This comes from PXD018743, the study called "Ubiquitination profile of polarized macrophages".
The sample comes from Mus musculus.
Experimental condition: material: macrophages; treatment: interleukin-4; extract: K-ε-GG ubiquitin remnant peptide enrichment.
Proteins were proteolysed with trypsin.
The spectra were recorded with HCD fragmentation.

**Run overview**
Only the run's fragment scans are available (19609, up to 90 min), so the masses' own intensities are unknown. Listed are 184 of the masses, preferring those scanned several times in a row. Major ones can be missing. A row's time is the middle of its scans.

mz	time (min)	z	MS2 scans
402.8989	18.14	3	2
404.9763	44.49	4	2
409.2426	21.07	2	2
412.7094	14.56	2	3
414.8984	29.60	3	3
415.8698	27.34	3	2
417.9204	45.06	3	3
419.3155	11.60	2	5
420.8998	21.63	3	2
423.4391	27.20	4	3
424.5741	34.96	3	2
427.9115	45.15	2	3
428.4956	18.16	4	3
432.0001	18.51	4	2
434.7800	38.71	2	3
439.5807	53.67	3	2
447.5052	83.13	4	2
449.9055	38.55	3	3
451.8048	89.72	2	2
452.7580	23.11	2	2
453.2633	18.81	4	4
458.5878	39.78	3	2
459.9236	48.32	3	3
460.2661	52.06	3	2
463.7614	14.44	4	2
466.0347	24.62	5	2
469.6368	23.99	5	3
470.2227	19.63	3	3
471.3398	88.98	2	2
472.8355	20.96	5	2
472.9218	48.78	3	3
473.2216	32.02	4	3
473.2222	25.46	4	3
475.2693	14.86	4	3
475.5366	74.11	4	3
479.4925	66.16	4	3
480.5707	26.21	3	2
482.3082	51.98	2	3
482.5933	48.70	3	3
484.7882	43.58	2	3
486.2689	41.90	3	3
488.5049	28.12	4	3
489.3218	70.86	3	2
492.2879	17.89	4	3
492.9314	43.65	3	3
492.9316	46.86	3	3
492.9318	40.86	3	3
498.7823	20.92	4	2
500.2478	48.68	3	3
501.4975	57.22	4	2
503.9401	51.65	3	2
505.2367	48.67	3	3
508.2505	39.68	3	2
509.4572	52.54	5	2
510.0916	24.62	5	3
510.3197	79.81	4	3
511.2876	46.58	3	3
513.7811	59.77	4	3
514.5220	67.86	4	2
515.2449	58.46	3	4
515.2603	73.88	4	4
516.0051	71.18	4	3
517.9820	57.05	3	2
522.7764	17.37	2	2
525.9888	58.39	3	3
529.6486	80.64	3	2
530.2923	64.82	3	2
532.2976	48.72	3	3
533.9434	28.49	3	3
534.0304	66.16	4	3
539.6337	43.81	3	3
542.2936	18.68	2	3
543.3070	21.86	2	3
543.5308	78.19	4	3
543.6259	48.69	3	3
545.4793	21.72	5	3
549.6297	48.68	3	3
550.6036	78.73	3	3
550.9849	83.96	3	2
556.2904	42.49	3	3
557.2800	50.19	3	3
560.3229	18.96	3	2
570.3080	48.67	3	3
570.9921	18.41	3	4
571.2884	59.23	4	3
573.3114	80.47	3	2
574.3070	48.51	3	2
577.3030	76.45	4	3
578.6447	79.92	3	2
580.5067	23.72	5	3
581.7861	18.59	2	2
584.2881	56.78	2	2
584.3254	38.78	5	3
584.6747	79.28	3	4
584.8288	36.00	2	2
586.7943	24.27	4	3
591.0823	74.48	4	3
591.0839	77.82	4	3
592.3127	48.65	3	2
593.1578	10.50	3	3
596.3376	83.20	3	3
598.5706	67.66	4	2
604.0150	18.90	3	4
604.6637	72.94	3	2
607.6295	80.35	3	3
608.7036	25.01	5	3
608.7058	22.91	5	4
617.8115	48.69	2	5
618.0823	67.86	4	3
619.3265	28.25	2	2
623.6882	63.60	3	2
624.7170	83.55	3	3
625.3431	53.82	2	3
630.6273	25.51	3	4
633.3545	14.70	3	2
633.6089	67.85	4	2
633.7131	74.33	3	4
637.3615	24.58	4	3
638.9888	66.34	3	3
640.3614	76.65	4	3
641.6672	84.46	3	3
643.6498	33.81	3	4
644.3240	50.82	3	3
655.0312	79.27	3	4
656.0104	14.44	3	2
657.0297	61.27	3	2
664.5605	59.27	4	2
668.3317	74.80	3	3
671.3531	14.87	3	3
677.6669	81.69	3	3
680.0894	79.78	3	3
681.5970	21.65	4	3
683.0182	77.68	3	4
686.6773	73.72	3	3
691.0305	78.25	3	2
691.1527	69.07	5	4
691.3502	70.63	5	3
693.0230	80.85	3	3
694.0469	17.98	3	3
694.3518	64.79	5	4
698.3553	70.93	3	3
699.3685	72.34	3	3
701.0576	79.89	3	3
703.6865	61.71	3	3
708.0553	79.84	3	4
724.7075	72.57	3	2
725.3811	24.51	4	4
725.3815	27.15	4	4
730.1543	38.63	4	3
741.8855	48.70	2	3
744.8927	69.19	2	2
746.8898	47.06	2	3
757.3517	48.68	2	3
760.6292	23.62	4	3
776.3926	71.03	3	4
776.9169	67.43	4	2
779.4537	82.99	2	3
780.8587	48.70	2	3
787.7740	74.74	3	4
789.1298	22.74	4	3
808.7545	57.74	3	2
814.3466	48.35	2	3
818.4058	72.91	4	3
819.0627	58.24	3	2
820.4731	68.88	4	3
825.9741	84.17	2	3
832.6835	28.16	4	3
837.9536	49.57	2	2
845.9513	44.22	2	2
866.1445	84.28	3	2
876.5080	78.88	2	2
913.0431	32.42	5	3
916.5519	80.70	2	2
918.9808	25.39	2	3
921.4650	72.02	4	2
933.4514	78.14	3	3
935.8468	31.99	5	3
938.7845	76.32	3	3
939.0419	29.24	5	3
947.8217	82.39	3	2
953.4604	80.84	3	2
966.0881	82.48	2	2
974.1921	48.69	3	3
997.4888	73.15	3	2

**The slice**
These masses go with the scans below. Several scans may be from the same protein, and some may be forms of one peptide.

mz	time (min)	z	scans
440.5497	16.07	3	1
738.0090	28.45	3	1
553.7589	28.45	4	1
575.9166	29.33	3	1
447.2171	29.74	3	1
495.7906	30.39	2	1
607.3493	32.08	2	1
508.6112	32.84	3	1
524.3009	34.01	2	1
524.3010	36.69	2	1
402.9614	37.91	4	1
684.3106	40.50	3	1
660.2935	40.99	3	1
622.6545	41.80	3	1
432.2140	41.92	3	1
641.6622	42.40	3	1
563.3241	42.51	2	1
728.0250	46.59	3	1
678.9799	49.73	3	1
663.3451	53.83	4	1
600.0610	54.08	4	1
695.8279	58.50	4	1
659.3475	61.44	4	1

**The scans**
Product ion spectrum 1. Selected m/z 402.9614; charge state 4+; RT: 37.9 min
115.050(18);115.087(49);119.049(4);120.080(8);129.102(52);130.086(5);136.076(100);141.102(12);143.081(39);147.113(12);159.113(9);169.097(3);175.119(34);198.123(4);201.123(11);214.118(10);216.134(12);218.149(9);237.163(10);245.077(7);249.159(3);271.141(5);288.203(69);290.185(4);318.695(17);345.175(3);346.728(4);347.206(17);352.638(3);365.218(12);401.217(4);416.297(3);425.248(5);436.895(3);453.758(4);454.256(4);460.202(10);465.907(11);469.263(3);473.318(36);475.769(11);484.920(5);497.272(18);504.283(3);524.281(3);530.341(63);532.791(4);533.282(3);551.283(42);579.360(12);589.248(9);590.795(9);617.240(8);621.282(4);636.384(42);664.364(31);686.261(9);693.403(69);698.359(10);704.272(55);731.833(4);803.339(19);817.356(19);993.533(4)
Ions assigned:
136.076 imm Y
288.203 y2
693.403 y4
530.341 y3
175.119 y1
803.339 b7
347.206 y4^2
460.202 internal SKED
159.113 a2
345.175 internal SKE
169.097 b2-18
Sequences that fit:
#1 VSKEDEDIYK(gg)LR (confidence 90%)
From: Serine/threonine-protein kinase PLK2 (Plk2, P53351)

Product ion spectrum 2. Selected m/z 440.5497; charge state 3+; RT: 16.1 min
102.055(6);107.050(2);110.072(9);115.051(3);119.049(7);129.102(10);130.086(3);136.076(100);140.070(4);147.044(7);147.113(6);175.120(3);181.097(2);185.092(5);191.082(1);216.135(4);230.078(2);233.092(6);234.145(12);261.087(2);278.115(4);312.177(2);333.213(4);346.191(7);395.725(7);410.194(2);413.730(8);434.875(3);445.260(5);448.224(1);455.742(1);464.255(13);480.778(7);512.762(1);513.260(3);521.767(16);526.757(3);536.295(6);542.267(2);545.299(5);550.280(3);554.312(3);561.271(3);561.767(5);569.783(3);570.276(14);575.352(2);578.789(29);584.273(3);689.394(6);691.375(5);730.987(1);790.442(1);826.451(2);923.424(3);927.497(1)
Ions assigned:
136.076 imm Y
578.789 y9^2
521.767 y8^2
570.276 y9-17^2
464.255 y7^2
234.145 y2
129.102 y1-18
110.072 imm H
413.730 y6^2
689.394 y5
147.113 y1
333.213 y3
278.115 b2
216.135 y2-18
130.086 y1-17
569.783 y9-18^2
513.260 y8-17^2
434.875 precursor-17^3
230.078 internal ND
575.352 y4
261.087 b2-17
826.451 y6
455.742 y7-17^2
512.762 y8-18^2
927.497 y7
Sequences that fit:
#1 YNDTHNK(gg)VSK (confidence 99%)
From: Serine/threonine-protein kinase PLK2 (Plk2, P53351)

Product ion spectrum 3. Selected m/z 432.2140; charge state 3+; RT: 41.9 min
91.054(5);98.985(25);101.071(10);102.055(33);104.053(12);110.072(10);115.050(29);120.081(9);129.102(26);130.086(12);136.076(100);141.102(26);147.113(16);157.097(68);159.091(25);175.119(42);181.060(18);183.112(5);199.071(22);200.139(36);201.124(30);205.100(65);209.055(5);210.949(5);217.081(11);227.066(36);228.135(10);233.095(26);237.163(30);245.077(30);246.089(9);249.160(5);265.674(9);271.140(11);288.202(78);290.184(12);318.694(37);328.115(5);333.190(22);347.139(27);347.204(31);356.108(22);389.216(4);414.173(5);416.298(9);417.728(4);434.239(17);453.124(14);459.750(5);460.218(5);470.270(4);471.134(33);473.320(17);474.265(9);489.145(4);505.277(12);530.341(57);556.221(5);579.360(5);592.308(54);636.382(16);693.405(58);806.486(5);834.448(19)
Relative to scan 1, this peptide measures about 314.20 Da lighter. The peaks in common include scan 1's y1, y2, y3, y4 and y4^2. Shifted by that mass: scan 1's b7 to 489.145 (b4 here).
Ions assigned:
136.076 imm Y
288.202 y2
693.405 y4
530.341 y3
175.119 y1
227.066 b2-18
102.055 a1
471.134 b4-18
347.204 y4^2
245.077 b2
356.108 b3-18
217.081 a2
265.674 y3^2
806.486 y5
489.145 b4
Sequences that fit:
#1 EDEDIYK(gg)LR (confidence 99%)
From: Serine/threonine-protein kinase PLK2 (Plk2, P53351)

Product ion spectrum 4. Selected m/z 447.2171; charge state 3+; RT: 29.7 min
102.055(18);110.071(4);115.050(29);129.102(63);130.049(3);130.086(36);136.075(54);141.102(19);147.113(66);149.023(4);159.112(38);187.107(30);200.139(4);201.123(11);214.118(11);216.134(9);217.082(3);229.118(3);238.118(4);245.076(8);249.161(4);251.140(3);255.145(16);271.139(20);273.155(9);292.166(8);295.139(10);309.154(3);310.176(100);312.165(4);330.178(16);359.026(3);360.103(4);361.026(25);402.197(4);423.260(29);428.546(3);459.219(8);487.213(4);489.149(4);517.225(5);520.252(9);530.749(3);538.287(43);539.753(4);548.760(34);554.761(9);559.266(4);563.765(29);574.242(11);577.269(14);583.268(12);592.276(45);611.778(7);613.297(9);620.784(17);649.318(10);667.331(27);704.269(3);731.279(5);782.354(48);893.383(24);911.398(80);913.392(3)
Ions assigned:
310.176 y2
911.398 y7
147.113 y1
129.102 y1-18
136.075 imm Y
782.354 y6
538.287 y4
159.112 a2
130.086 y1-17
187.107 b2
423.260 y3
667.331 y5
893.383 y7-18
102.055 imm E
620.784 y9^2
330.178 internal SK(gg)
577.269 y8^2
574.242 internal SK(gg)ED
201.123 internal DI-28
649.318 y5-18
292.166 y2-18
245.076 internal ED
459.219 internal SK(gg)E
611.778 y9-18^2
489.149 internal EDED
487.213 internal K(gg)ED
360.103 internal DED
312.165 internal SK(gg)-18
229.118 internal DI
217.082 internal ED-28
Sequences that fit:
#1 VSK(gg)EDEDIYK (confidence 99%)
From: Serine/threonine-protein kinase PLK2 (Plk2, P53351)

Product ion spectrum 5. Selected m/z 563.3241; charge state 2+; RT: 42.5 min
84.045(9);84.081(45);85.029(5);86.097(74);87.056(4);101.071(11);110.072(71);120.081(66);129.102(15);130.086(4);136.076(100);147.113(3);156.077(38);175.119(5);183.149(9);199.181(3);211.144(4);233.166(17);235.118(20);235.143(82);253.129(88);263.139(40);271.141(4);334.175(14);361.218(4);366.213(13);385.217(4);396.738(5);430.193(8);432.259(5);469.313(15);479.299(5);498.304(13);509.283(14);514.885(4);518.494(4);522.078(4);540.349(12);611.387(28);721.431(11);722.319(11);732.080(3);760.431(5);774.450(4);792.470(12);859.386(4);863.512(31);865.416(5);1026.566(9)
Ions assigned:
136.076 imm Y
253.129 y2
235.143 a2
86.097 imm L/I
110.072 imm H
263.139 b2
156.077 y1
863.512 y7
235.118 y2-18
469.313 internal K(gg)II
334.175 b3
498.304 internal AAK(gg)I
366.213 y3
792.470 y6
540.349 internal AK(gg)II
721.431 y5
1026.566 y8
183.149 internal IP-28
432.259 y7^2
479.299 y4
396.738 y6^2
760.431 b6
361.218 y5^2
385.217 internal AAK(gg)
211.144 internal IP
Sequences that fit:
#1 VYAAK(gg)IIPH (confidence 99%)
From: Serine/threonine-protein kinase PLK2 (Plk2, P53351)

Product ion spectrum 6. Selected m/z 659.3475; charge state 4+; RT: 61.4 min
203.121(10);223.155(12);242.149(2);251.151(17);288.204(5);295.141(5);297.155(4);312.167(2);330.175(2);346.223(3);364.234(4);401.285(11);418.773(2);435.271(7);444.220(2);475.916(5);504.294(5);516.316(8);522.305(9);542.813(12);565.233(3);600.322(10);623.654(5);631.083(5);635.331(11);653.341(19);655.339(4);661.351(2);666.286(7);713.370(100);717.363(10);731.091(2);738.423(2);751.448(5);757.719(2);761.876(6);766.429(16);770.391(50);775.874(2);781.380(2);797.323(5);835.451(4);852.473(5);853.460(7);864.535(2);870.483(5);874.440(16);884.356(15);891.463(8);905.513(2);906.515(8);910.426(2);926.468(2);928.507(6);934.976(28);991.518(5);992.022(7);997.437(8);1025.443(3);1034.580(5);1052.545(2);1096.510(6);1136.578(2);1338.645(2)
Ions assigned:
713.370 y12^2
770.391 y13^2
934.976 y15^2
653.341 b6
251.151 b2
766.429 b7
223.155 a2
542.813 y9^2
635.331 b6-18
401.285 y3
600.322 y10^2
522.305 b5
891.463 y14^2
516.316 y4
435.271 b4
992.022 y16^2 isotope
853.460 b8
928.507 y8
761.876 y13-17^2
288.204 y2
504.294 b5-18
991.518 y16^2
475.916 y12^3
623.654 y15^3
835.451 b8-18
364.234 b3
346.223 b3-18
312.167 internal SK(gg)-18
926.468 y15-17^2
757.719 y19^3
444.220 internal SK(gg)N
661.351 y16^3
330.175 internal SK(gg)
Sequences that fit:
#1 HLIASMLSK(gg)NPEDRPSLDDIIR (confidence 99%)
From: Serine/threonine-protein kinase PLK2 (Plk2, P53351)

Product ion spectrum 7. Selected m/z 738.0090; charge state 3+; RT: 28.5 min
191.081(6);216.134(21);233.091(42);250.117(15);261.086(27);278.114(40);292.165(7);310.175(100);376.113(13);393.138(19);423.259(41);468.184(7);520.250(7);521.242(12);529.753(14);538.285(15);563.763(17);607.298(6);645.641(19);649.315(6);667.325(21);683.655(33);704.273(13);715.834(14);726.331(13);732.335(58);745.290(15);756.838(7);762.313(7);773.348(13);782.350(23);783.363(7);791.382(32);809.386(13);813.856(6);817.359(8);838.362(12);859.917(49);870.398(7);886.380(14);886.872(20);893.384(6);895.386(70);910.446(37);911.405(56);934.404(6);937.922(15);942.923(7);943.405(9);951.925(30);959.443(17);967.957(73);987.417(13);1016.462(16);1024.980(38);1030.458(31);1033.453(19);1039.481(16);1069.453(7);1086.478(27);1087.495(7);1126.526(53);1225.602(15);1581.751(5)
Relative to scan 4, this peptide measures about 872.38 Da heavier. Shared peaks include scan 4's y2, y3, y4, y5, y6 and y7.
Ions assigned:
310.175 y2
967.957 y15^2
895.386 b14^2
732.335 precursor-17^3
911.405 y7
1126.526 y9
859.917 y13^2
423.259 y3
278.114 b2
1024.980 y16^2
910.446 y14^2
683.655 y16^3
791.382 y12^2
951.925 b15^2
1086.478 b8
261.086 b2-17
782.350 y6
667.325 y5
216.134 internal SK
886.872 b14-17^2
1033.453 b16^2
393.138 b3
645.641 y15^3
959.443 y15-17^2
563.763 y9^2
1039.481 y8
1016.462 y16-17^2
250.117 a2
538.285 y4
745.290 b6
1225.602 y10
715.834 b11^2
886.380 b14-18^2
376.113 b3-17
987.417 b7
773.348 b12^2
943.405 b15-17^2
1069.453 b8-17
292.165 y2-18
520.250 y8^2
468.184 internal NDTH
942.923 b15-18^2
649.315 y5-18
607.298 y14^3
893.384 y7-18
1581.751 y12
Sequences that fit:
#1 YNDTHNK(gg)VSKEDEDIYK (confidence 99%)
From: Serine/threonine-protein kinase PLK2 (Plk2, P53351)

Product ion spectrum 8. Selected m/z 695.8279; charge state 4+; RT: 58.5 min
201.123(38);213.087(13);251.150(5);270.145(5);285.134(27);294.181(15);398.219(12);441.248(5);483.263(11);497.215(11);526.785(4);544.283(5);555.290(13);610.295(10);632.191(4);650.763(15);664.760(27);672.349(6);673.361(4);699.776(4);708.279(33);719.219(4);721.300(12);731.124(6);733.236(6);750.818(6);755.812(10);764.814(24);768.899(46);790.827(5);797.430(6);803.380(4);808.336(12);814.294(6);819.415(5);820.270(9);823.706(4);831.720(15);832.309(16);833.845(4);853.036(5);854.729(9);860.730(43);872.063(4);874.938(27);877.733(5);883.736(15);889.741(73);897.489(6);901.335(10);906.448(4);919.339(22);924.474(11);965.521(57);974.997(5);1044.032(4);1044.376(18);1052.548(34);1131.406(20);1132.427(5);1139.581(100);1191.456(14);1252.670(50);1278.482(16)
Ions assigned:
1139.581 y9
889.741 y22^3
965.521 y7
1252.670 y10
768.899 y12^2
860.730 y21^3
201.123 b2
1052.548 y8
874.938 y14^2
285.134 internal FH
764.814 b13^2
832.309 b7
831.720 y20^3
294.181 y2
555.290 y4
213.087 internal PD
398.219 internal FHL
924.474 y15^2
497.215 internal PDFH
483.263 y7^2
610.295 internal PDFHL
755.812 b13-18^2
814.294 b7-18
672.349 internal PAK(gg)NF
797.430 y5
974.997 y16^2
819.415 internal PAK(gg)NFF
251.150 internal HL
270.145 b3-18
441.248 y3
526.785 y8^2
Sequences that fit:
#1 LSSSC(cam)C(cam)HTVPDFHLSSPAK(gg)NFFK (confidence 99%)
From: Serine/threonine-protein kinase PLK2 (Plk2, P53351)

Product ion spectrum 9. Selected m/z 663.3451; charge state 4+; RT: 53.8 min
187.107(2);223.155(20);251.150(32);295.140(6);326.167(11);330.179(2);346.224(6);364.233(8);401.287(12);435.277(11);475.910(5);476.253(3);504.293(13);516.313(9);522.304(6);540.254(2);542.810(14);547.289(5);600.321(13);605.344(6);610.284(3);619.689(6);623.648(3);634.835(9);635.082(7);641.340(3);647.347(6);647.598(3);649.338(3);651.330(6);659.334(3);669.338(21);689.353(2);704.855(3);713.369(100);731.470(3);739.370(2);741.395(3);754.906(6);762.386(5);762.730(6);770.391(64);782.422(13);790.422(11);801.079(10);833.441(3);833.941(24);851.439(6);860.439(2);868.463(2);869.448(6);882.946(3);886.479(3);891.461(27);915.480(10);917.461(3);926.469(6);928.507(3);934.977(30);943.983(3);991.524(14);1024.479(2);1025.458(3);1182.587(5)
Against scan 6, this peptide measures about 15.99 Da heavier. The peaks in common include scan 6's y10^2, y12^2, y12^3, y13^2, y14^2, y15^2, y15^3 and y16^2. Moved by the same mass: scan 6's b6 to 669.338, b7 to 782.422, b8 to 869.448.
Ions assigned:
713.369 y12^2
770.391 y13^2
251.150 b2
934.977 y15^2
891.461 y14^2
669.338 b6
223.155 a2
991.524 y16^2
542.810 y9^2
504.293 b5-18
600.321 y10^2
782.422 b7
401.287 y3
326.167 b6-18^2
435.277 b4
516.313 y4
364.233 b3
651.330 b6-18
605.344 b6-64
346.224 b3-18
869.448 b8
522.304 b5
926.469 y15-17^2
851.439 b8-18
647.347 precursor-64^4
547.289 b9-18^2
475.910 y12^3
882.946 y14-17^2
928.507 y8
704.855 y12-17^2
641.340 a6
623.648 y15^3
647.598 precursor-64^4 isotope
330.179 internal SK(gg)
739.370 y18^3
Sequences that fit:
#1 HLIASM(ox)LSK(gg)NPEDRPSLDDIIR (confidence 99%)
From: Serine/threonine-protein kinase PLK2 (Plk2, P53351)

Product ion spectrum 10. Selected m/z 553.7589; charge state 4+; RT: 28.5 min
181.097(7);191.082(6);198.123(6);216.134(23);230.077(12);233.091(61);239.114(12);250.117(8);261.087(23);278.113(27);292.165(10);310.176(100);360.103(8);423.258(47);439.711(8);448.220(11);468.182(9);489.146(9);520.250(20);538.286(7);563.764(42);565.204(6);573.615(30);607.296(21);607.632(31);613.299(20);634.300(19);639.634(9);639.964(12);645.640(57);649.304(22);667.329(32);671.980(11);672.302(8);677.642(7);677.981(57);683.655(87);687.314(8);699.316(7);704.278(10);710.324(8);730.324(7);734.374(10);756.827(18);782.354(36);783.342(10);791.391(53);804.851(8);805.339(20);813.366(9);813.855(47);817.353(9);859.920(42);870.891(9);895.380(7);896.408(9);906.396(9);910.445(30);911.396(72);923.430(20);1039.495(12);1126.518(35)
The same neutral mass as scan 7, in a different charge state and at about the same time. The peaks in common include scan 7's y9, y9^2, y12^2, y13^2, y14^2, y14^3, y15^3 and y16^3.
Ions assigned:
310.176 y2
683.655 y16^3
911.396 y7
645.640 y15^3
791.391 y12^2
423.258 y3
563.764 y9^2
859.920 y13^2
782.354 y6
1126.518 y9
667.329 y5
607.632 y14^3 isotope
573.615 y13^3
910.445 y14^2
278.113 b2
216.134 internal SK
261.087 b2-17
607.296 y14^3
520.250 y8^2
613.299 y10^2
230.077 internal ND
239.114 internal TH
1039.495 y8
292.165 y2-18
734.374 y11^2
489.146 internal EDED
468.182 internal NDTH
360.103 internal DED
250.117 a2
895.380 b14^2
538.286 y4
198.123 internal SK-18
Sequences that fit:
#1 YNDTHNK(gg)VSKEDEDIYK (confidence 99%)
From: Serine/threonine-protein kinase PLK2 (Plk2, P53351)

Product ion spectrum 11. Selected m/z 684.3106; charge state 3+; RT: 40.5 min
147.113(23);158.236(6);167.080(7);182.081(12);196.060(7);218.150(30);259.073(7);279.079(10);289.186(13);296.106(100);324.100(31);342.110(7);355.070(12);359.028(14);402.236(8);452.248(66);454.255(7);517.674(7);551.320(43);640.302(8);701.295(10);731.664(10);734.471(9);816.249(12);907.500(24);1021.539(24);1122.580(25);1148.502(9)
Ions assigned:
296.106 a2
452.248 y4
551.320 y5
324.100 b2
218.150 y2
1122.580 y9
1021.539 y8
907.500 y7
147.113 y1
289.186 y3
816.249 b6
454.255 y7^2
Sequences that fit:
#1 C(cam)YEM(ox)TDLTNNK(gg)VYAAK (confidence 99%)
From: Serine/threonine-protein kinase PLK2 (Plk2, P53351)

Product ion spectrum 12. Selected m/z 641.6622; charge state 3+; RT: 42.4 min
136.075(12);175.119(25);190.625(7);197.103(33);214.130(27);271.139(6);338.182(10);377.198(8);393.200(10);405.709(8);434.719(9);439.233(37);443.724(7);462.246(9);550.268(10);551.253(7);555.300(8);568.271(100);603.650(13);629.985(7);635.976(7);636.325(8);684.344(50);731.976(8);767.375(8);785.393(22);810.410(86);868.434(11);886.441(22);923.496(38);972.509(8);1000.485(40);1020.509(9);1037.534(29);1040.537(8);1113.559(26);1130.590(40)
Ions assigned:
568.271 y4
810.410 y5
684.344 b6
1000.485 b9
923.496 y6
439.233 y3
197.103 b2-17
1037.534 y7
214.130 b2
1113.559 b10
175.119 y1
785.393 b7
886.441 b8
136.075 imm Y
868.434 b8-18
338.182 y2
393.200 b7^2
1020.509 y7-17
462.246 y6^2
434.719 b8-18^2
555.300 b5
405.709 y5^2
767.375 b7-18
443.724 b8^2
Sequences that fit:
#1 GRPPFETTNLK(gg)ETYR (confidence 99%)
From: Serine/threonine-protein kinase PLK2 (Plk2, P53351)

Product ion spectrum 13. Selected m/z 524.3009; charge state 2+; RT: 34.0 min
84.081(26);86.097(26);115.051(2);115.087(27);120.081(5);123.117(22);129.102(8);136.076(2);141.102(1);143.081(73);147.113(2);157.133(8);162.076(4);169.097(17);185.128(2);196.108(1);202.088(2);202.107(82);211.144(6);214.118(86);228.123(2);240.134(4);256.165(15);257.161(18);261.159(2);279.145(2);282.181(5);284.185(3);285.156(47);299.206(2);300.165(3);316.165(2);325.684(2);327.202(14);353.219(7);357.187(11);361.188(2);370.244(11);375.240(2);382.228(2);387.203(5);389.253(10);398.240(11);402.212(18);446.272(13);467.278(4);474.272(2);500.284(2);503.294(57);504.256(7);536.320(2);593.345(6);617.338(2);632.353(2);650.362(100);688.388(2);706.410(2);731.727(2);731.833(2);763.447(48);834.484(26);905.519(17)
Ions assigned:
650.362 y5
214.118 b3
143.081 b2
503.294 y4
763.447 y6
285.156 b4
115.087 a2
84.081 imm K-17
86.097 imm L/I
834.484 y7
257.161 a4
905.519 y8
256.165 internal AAL
327.202 internal AAAL
446.272 y3
357.187 internal GGK(gg)
370.244 a5
398.240 b5
389.253 y2
129.102 y1-18
157.133 internal AL-28
504.256 internal FGGK(gg)
120.081 imm F
300.165 internal GK(gg)
185.128 internal AL
382.228 y6^2
261.159 internal LF
147.113 y1
115.051 internal GG
325.684 y5^2
196.108 b3-18
Sequences that fit:
#1 AAAALFGGK(gg)K (confidence 98%)
From: Serine/threonine-protein kinase PLK2 (Plk2, P53351)

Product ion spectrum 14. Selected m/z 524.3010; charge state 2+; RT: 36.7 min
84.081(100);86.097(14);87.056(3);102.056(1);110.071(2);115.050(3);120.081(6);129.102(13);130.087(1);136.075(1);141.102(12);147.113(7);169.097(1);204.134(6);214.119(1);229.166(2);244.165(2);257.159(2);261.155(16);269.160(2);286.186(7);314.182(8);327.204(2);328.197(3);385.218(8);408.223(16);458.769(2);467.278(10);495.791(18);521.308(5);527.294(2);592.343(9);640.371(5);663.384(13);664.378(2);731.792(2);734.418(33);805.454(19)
Ions assigned:
84.081 imm K-17
734.418 y8
805.454 y9
261.155 y3
408.223 y4
86.097 imm L/I
663.384 y7
129.102 y1-18
592.343 y6
385.218 b3
314.182 b2
286.186 a2
147.113 y1
120.081 imm F
204.134 y2
640.371 b6
521.308 y5
87.056 internal GG-28
115.050 internal GG
327.204 internal AAAL
527.294 b5
214.119 internal AAA
130.087 y1-17
Sequences that fit:
#1 K(gg)AAAALFGGK (confidence 99%)
From: Serine/threonine-protein kinase PLK2 (Plk2, P53351)

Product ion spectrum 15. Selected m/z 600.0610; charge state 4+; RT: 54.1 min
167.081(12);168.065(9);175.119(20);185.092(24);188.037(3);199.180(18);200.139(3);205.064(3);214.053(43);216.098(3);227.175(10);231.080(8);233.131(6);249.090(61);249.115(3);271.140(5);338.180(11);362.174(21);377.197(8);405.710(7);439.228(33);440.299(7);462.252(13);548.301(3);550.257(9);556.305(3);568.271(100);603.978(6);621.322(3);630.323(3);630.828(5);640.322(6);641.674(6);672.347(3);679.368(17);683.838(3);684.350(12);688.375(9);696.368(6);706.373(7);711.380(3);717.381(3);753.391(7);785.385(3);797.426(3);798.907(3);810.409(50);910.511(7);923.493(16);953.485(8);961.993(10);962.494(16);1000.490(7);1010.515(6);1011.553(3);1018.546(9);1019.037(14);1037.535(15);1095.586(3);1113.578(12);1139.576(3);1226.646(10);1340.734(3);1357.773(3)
Against scan 12, the neutral mass is about 474.25 Da heavier. The peaks in common include scan 12's y2, y3, y4, y5, y5^2, y6, y6^2 and y7. Shifted by that mass, divided by the ion's charge: that scan's b2 to 688.375 (b6 here), b7^2 to 630.323 (b11^2 here).
Ions assigned:
568.271 y4
249.090 b2
810.409 y5
439.228 y3
185.092 b2-64
362.174 b3
175.119 y1
199.180 internal LL-28
679.368 y16^3
962.494 y15^2 isotope
923.493 y6
1037.535 y7
462.252 y6^2
338.180 y2
227.175 internal LL
961.993 y15^2
550.257 y4-18
688.375 b6
1018.546 y16^2
953.485 y15-17^2
231.080 b2-18
440.299 internal LLGR
405.710 y5^2
641.674 y15^3
672.347 b12-17^2
216.098 internal TN
630.323 b11^2
621.322 b11-18^2
1011.553 b9-18
1139.576 y18-18^2
Sequences that fit:
#1 TM(ox)LLGRPPFETTNLK(gg)ETYR (confidence 99%)
From: Serine/threonine-protein kinase PLK2 (Plk2, P53351)

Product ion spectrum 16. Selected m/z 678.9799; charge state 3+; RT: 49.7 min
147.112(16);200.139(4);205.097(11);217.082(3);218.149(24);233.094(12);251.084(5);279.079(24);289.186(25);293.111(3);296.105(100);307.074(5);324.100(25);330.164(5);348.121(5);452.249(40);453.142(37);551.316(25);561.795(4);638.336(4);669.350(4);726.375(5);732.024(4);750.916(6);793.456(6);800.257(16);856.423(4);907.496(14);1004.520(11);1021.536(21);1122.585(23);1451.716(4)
Against scan 11, the neutral mass is about 15.99 Da lighter. Recurring here: that scan's y1, y2, y3, y4, y5, y7, y8 and y9. Moved by the same mass: that scan's b6 to 800.257.
Ions assigned:
296.105 a2
452.249 y4
453.142 b3
551.316 y5
324.100 b2
289.186 y3
218.149 y2
1122.585 y9
1021.536 y8
147.112 y1
800.257 b6
907.496 y7
233.094 internal MT
1004.520 y8-17
793.456 y6
726.375 y12^2
330.164 internal TDL
348.121 internal MTD
200.139 y2-18
856.423 y14^2
561.795 y9^2
293.111 internal YE
217.082 internal TD
Sequences that fit:
#1 C(cam)YEMTDLTNNK(gg)VYAAK (confidence 99%)
From: Serine/threonine-protein kinase PLK2 (Plk2, P53351)

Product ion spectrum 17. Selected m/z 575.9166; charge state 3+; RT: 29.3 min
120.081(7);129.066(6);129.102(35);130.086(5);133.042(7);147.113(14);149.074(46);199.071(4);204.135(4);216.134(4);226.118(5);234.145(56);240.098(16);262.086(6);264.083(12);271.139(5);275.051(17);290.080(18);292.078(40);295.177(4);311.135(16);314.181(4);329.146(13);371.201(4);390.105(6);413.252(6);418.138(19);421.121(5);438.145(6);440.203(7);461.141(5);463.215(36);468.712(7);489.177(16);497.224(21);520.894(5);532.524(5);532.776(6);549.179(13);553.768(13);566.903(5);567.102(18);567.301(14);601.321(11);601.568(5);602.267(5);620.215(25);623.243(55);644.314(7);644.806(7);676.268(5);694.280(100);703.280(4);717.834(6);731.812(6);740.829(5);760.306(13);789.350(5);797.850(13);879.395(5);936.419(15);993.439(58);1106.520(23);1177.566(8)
Ions assigned:
694.280 y7
993.439 y9
234.145 y2
623.243 y6
292.078 b2
463.215 y5
129.102 y1-18
620.215 b5
1106.520 y10
497.224 y9^2
418.138 internal C(cam)EQ
290.080 internal C(cam)E
489.177 internal C(cam)EQA
311.135 internal EQA-18
936.419 y8
147.113 y1
329.146 internal EQA
549.179 b4
797.850 y14^2
553.768 y10^2
264.083 a2
1177.566 y11
133.042 imm C(cam)
468.712 y8^2
644.314 y12-18^2
644.806 y12-17^2
262.086 internal C(cam)E-28
413.252 internal LGK(gg)
717.834 y13^2
390.105 internal C(cam)GGD
130.086 y1-17
676.268 y7-18
421.121 b3
314.181 internal K(gg)A
371.201 internal GK(gg)A
216.134 y2-18
Sequences that fit:
#1 MC(cam)EQALGK(gg)AC(cam)GGDSK (confidence 99%)
From: Serine/threonine-protein kinase PLK2 (Plk2, P53351)

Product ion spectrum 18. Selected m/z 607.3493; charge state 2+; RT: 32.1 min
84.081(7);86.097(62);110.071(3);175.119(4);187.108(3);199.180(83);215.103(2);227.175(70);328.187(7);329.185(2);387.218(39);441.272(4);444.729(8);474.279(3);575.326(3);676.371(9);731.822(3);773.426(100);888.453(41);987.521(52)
Ions assigned:
773.426 y6
199.180 a2
227.175 b2
86.097 imm L/I
987.521 y8
888.453 y7
387.218 y6^2
676.371 y5
444.729 y7^2
328.187 internal IVD
175.119 y1
441.272 b4
575.326 y4
187.108 internal VD-28
474.279 y3
215.103 internal VD
Sequences that fit:
#1 IIVDPTTGK(gg)R (confidence 99%)
From: Serine/threonine-protein kinase PLK2 (Plk2, P53351)

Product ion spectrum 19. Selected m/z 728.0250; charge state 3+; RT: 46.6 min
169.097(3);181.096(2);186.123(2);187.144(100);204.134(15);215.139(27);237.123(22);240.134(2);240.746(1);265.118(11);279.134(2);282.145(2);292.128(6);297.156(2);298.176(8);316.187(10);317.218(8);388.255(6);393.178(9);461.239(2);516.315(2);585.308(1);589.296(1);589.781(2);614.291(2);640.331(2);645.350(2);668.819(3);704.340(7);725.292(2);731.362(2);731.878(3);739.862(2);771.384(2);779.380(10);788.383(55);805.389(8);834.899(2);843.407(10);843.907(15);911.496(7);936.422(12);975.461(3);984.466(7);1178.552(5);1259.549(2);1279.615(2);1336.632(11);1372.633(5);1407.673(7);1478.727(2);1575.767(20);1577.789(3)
Ions assigned:
187.144 a2
788.383 y14^2
215.139 b2
237.123 internal TY-28
1575.767 y14
204.134 y2
843.907 y15-17^2
936.422 y8
1336.632 y11
265.118 internal TY
779.380 y14-18^2
843.407 y15-18^2
316.187 b3
393.178 internal TYQ
805.389 y7
298.176 b3-18
317.218 y3
1407.673 y12
704.340 y12^2
984.466 y17^2
292.128 internal YQ
388.255 y4
1178.552 y9
668.819 y11^2
975.461 y17-18^2
169.097 internal PA
1279.615 y10
240.134 internal PAA
461.239 b4-18
739.862 y13^2
1478.727 y13
297.156 internal QPA
589.781 y9^2
645.350 y6
516.315 y5
186.123 y2-18
589.296 b5-18
Sequences that fit:
#1 TITYQPAAGTK(gg)MC(cam)EQALGK (confidence 99%)
From: Serine/threonine-protein kinase PLK2 (Plk2, P53351)

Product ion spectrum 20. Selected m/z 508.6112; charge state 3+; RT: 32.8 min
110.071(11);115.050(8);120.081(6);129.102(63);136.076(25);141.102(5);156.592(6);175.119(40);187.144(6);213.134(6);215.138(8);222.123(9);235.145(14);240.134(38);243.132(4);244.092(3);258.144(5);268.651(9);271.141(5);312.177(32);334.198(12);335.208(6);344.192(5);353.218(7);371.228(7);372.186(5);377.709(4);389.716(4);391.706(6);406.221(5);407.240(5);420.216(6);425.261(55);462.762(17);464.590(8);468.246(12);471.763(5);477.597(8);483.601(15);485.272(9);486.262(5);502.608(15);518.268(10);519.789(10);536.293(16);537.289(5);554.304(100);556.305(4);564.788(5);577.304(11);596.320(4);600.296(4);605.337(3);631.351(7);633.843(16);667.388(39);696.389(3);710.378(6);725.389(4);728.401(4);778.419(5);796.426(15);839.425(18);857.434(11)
Ions assigned:
554.304 y4
425.261 y3
175.119 y1
667.388 y5
240.134 b2-18
312.177 y2
839.425 b6-18
633.843 y9^2
536.293 y4-18
796.426 y6
502.608 precursor-18^3
334.198 y5^2
468.246 b4-18
577.304 y8^2
857.434 b6
110.071 imm H
519.789 y7^2
485.272 internal K(gg)EI
268.651 y4-18^2
215.138 internal EI-28
371.228 b3
353.218 b3-18
156.592 y2^2
420.216 b6-18^2
213.134 y3^2
710.378 b5-18
778.419 y6-18
372.186 internal K(gg)E
258.144 b2
344.192 internal K(gg)E-28
600.296 internal IDK(gg)E
389.716 y6-18^2
243.132 internal EI
Sequences that fit:
#1 EKIDK(gg)EIELHR (confidence 99%)
From: Serine/threonine-protein kinase PLK2 (Plk2, P53351)

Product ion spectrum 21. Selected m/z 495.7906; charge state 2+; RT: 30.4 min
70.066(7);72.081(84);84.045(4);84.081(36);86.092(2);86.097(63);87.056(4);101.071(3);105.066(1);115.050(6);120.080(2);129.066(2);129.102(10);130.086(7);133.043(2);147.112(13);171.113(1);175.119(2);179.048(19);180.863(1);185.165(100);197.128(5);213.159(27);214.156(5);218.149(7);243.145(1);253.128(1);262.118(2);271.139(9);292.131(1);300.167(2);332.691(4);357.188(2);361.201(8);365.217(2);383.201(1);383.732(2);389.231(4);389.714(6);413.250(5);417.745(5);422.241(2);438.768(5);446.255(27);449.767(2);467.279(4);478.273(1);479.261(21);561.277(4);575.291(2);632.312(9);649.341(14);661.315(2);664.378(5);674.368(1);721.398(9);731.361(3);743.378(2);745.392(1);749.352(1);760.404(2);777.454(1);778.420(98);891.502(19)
Ions assigned:
185.165 a2
778.420 y7
72.081 imm V
86.097 imm L/I
84.081 imm K-17
213.159 b2
446.255 y8^2
479.261 y5
891.502 y8
147.112 y1
129.102 y1-18
721.398 y6
361.201 y6^2
218.149 y2
130.086 y1-17
389.714 y7^2
115.050 internal GG
413.250 internal LGK(gg)
87.056 internal GG-28
300.167 internal GK(gg)
120.080 imm F
422.241 y4
357.188 internal GK(gg)G
365.217 y3
262.118 internal GGF
171.113 internal LG
Sequences that fit:
#1 VLGK(gg)GGFAK (confidence 99%)
From: Serine/threonine-protein kinase PLK2 (Plk2, P53351)

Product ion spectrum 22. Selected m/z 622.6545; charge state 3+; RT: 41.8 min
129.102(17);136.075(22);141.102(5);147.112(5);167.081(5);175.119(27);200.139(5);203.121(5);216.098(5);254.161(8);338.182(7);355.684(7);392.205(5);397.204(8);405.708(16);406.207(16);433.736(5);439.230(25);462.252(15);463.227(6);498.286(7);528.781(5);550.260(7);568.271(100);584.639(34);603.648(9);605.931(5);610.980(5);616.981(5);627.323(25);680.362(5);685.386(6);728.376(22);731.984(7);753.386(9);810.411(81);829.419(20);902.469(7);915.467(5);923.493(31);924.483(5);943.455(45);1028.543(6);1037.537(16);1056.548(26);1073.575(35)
Against scan 12, this peptide measures about 57.02 Da lighter. Recurring here: that scan's y2, y3, y4, y5, y5^2, y6, y6^2 and y7. Moved by the same mass: that scan's b5 to 498.286 (b4 here), b6 to 627.323 (b5 here), b7 to 728.376 (b6 here), b8 to 829.419 (b7 here), b9 to 943.455 (b8 here).
Ions assigned:
568.271 y4
810.411 y5
943.455 b8
923.493 y6
175.119 y1
1056.548 b9
627.323 b5
439.230 y3
728.376 b6
136.075 imm Y
829.419 b7
406.207 b7-18^2
1037.537 y7
405.708 y5^2
462.252 y6^2
254.161 b2
355.684 b6-18^2
338.182 y2
550.260 y4-18
498.286 b4
463.227 b8-18^2
915.467 a8
616.981 precursor-17^3
528.781 b9^2
216.098 internal TN
Sequences that fit:
#1 RPPFETTNLK(gg)ETYR (confidence 99%)
From: Serine/threonine-protein kinase PLK2 (Plk2, P53351)

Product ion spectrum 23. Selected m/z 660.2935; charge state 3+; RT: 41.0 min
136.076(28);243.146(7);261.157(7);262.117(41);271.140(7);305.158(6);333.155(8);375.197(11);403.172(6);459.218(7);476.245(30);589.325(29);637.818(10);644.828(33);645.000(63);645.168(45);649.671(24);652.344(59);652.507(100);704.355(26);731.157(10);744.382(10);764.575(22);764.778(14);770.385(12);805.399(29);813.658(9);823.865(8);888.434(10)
Ions assigned:
262.117 b3
476.245 y4
589.325 y5
805.399 y7
136.076 imm Y
704.355 y6
375.197 y3
888.434 y8-64
823.865 y12^2
333.155 b4
459.218 y4-17
261.157 y2
243.146 y2-18
305.158 a4
Sequences that fit:
#1 GGFAK(gg)C(cam)YEM(ox)TDLTNNK (confidence 99%)
From: Serine/threonine-protein kinase PLK2 (Plk2, P53351)

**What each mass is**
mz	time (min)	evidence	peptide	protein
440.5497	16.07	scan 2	YNDTHNK(gg)VSK	Plk2
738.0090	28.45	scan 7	YNDTHNK(gg)VSKEDEDIYK	Plk2
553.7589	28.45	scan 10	YNDTHNK(gg)VSKEDEDIYK	Plk2
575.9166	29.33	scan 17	MC(cam)EQALGK(gg)AC(cam)GGDSK	Plk2
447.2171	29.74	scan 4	VSK(gg)EDEDIYK	Plk2
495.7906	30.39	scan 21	VLGK(gg)GGFAK	Plk2
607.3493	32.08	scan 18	IIVDPTTGK(gg)R	Plk2
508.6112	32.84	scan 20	EKIDK(gg)EIELHR	Plk2
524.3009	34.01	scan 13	AAAALFGGK(gg)K	Plk2
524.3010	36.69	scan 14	K(gg)AAAALFGGK	Plk2
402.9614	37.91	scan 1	VSKEDEDIYK(gg)LR	Plk2
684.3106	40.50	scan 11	C(cam)YEM(ox)TDLTNNK(gg)VYAAK	Plk2
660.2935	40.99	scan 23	GGFAK(gg)C(cam)YEM(ox)TDLTNNK	Plk2
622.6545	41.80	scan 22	RPPFETTNLK(gg)ETYR	Plk2
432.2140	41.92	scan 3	EDEDIYK(gg)LR	Plk2
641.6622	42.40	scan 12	GRPPFETTNLK(gg)ETYR	Plk2
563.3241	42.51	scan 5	VYAAK(gg)IIPH	Plk2
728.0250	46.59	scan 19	TITYQPAAGTK(gg)MC(cam)EQALGK	Plk2
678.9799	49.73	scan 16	C(cam)YEMTDLTNNK(gg)VYAAK	Plk2
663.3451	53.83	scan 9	HLIASM(ox)LSK(gg)NPEDRPSLDDIIR	Plk2
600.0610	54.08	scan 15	TM(ox)LLGRPPFETTNLK(gg)ETYR	Plk2
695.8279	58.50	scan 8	LSSSC(cam)C(cam)HTVPDFHLSSPAK(gg)NFFK	Plk2
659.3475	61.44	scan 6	HLIASMLSK(gg)NPEDRPSLDDIIR	Plk2

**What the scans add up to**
- Scans 1, 2, 3, 4, 5, 6, 7, 8, 9, 10, 11, 12, 13, 14, 15, 16, 17, 18, 19, 20, 21, 22 and 23: 20 peptides of Serine/threonine-protein kinase PLK2 (Plk2, P53351). These scans cover residues 6-31, 69-78, 84-112, 122-132, 269-287, 306-327, 340-373 and 378-396 of its 682 residues.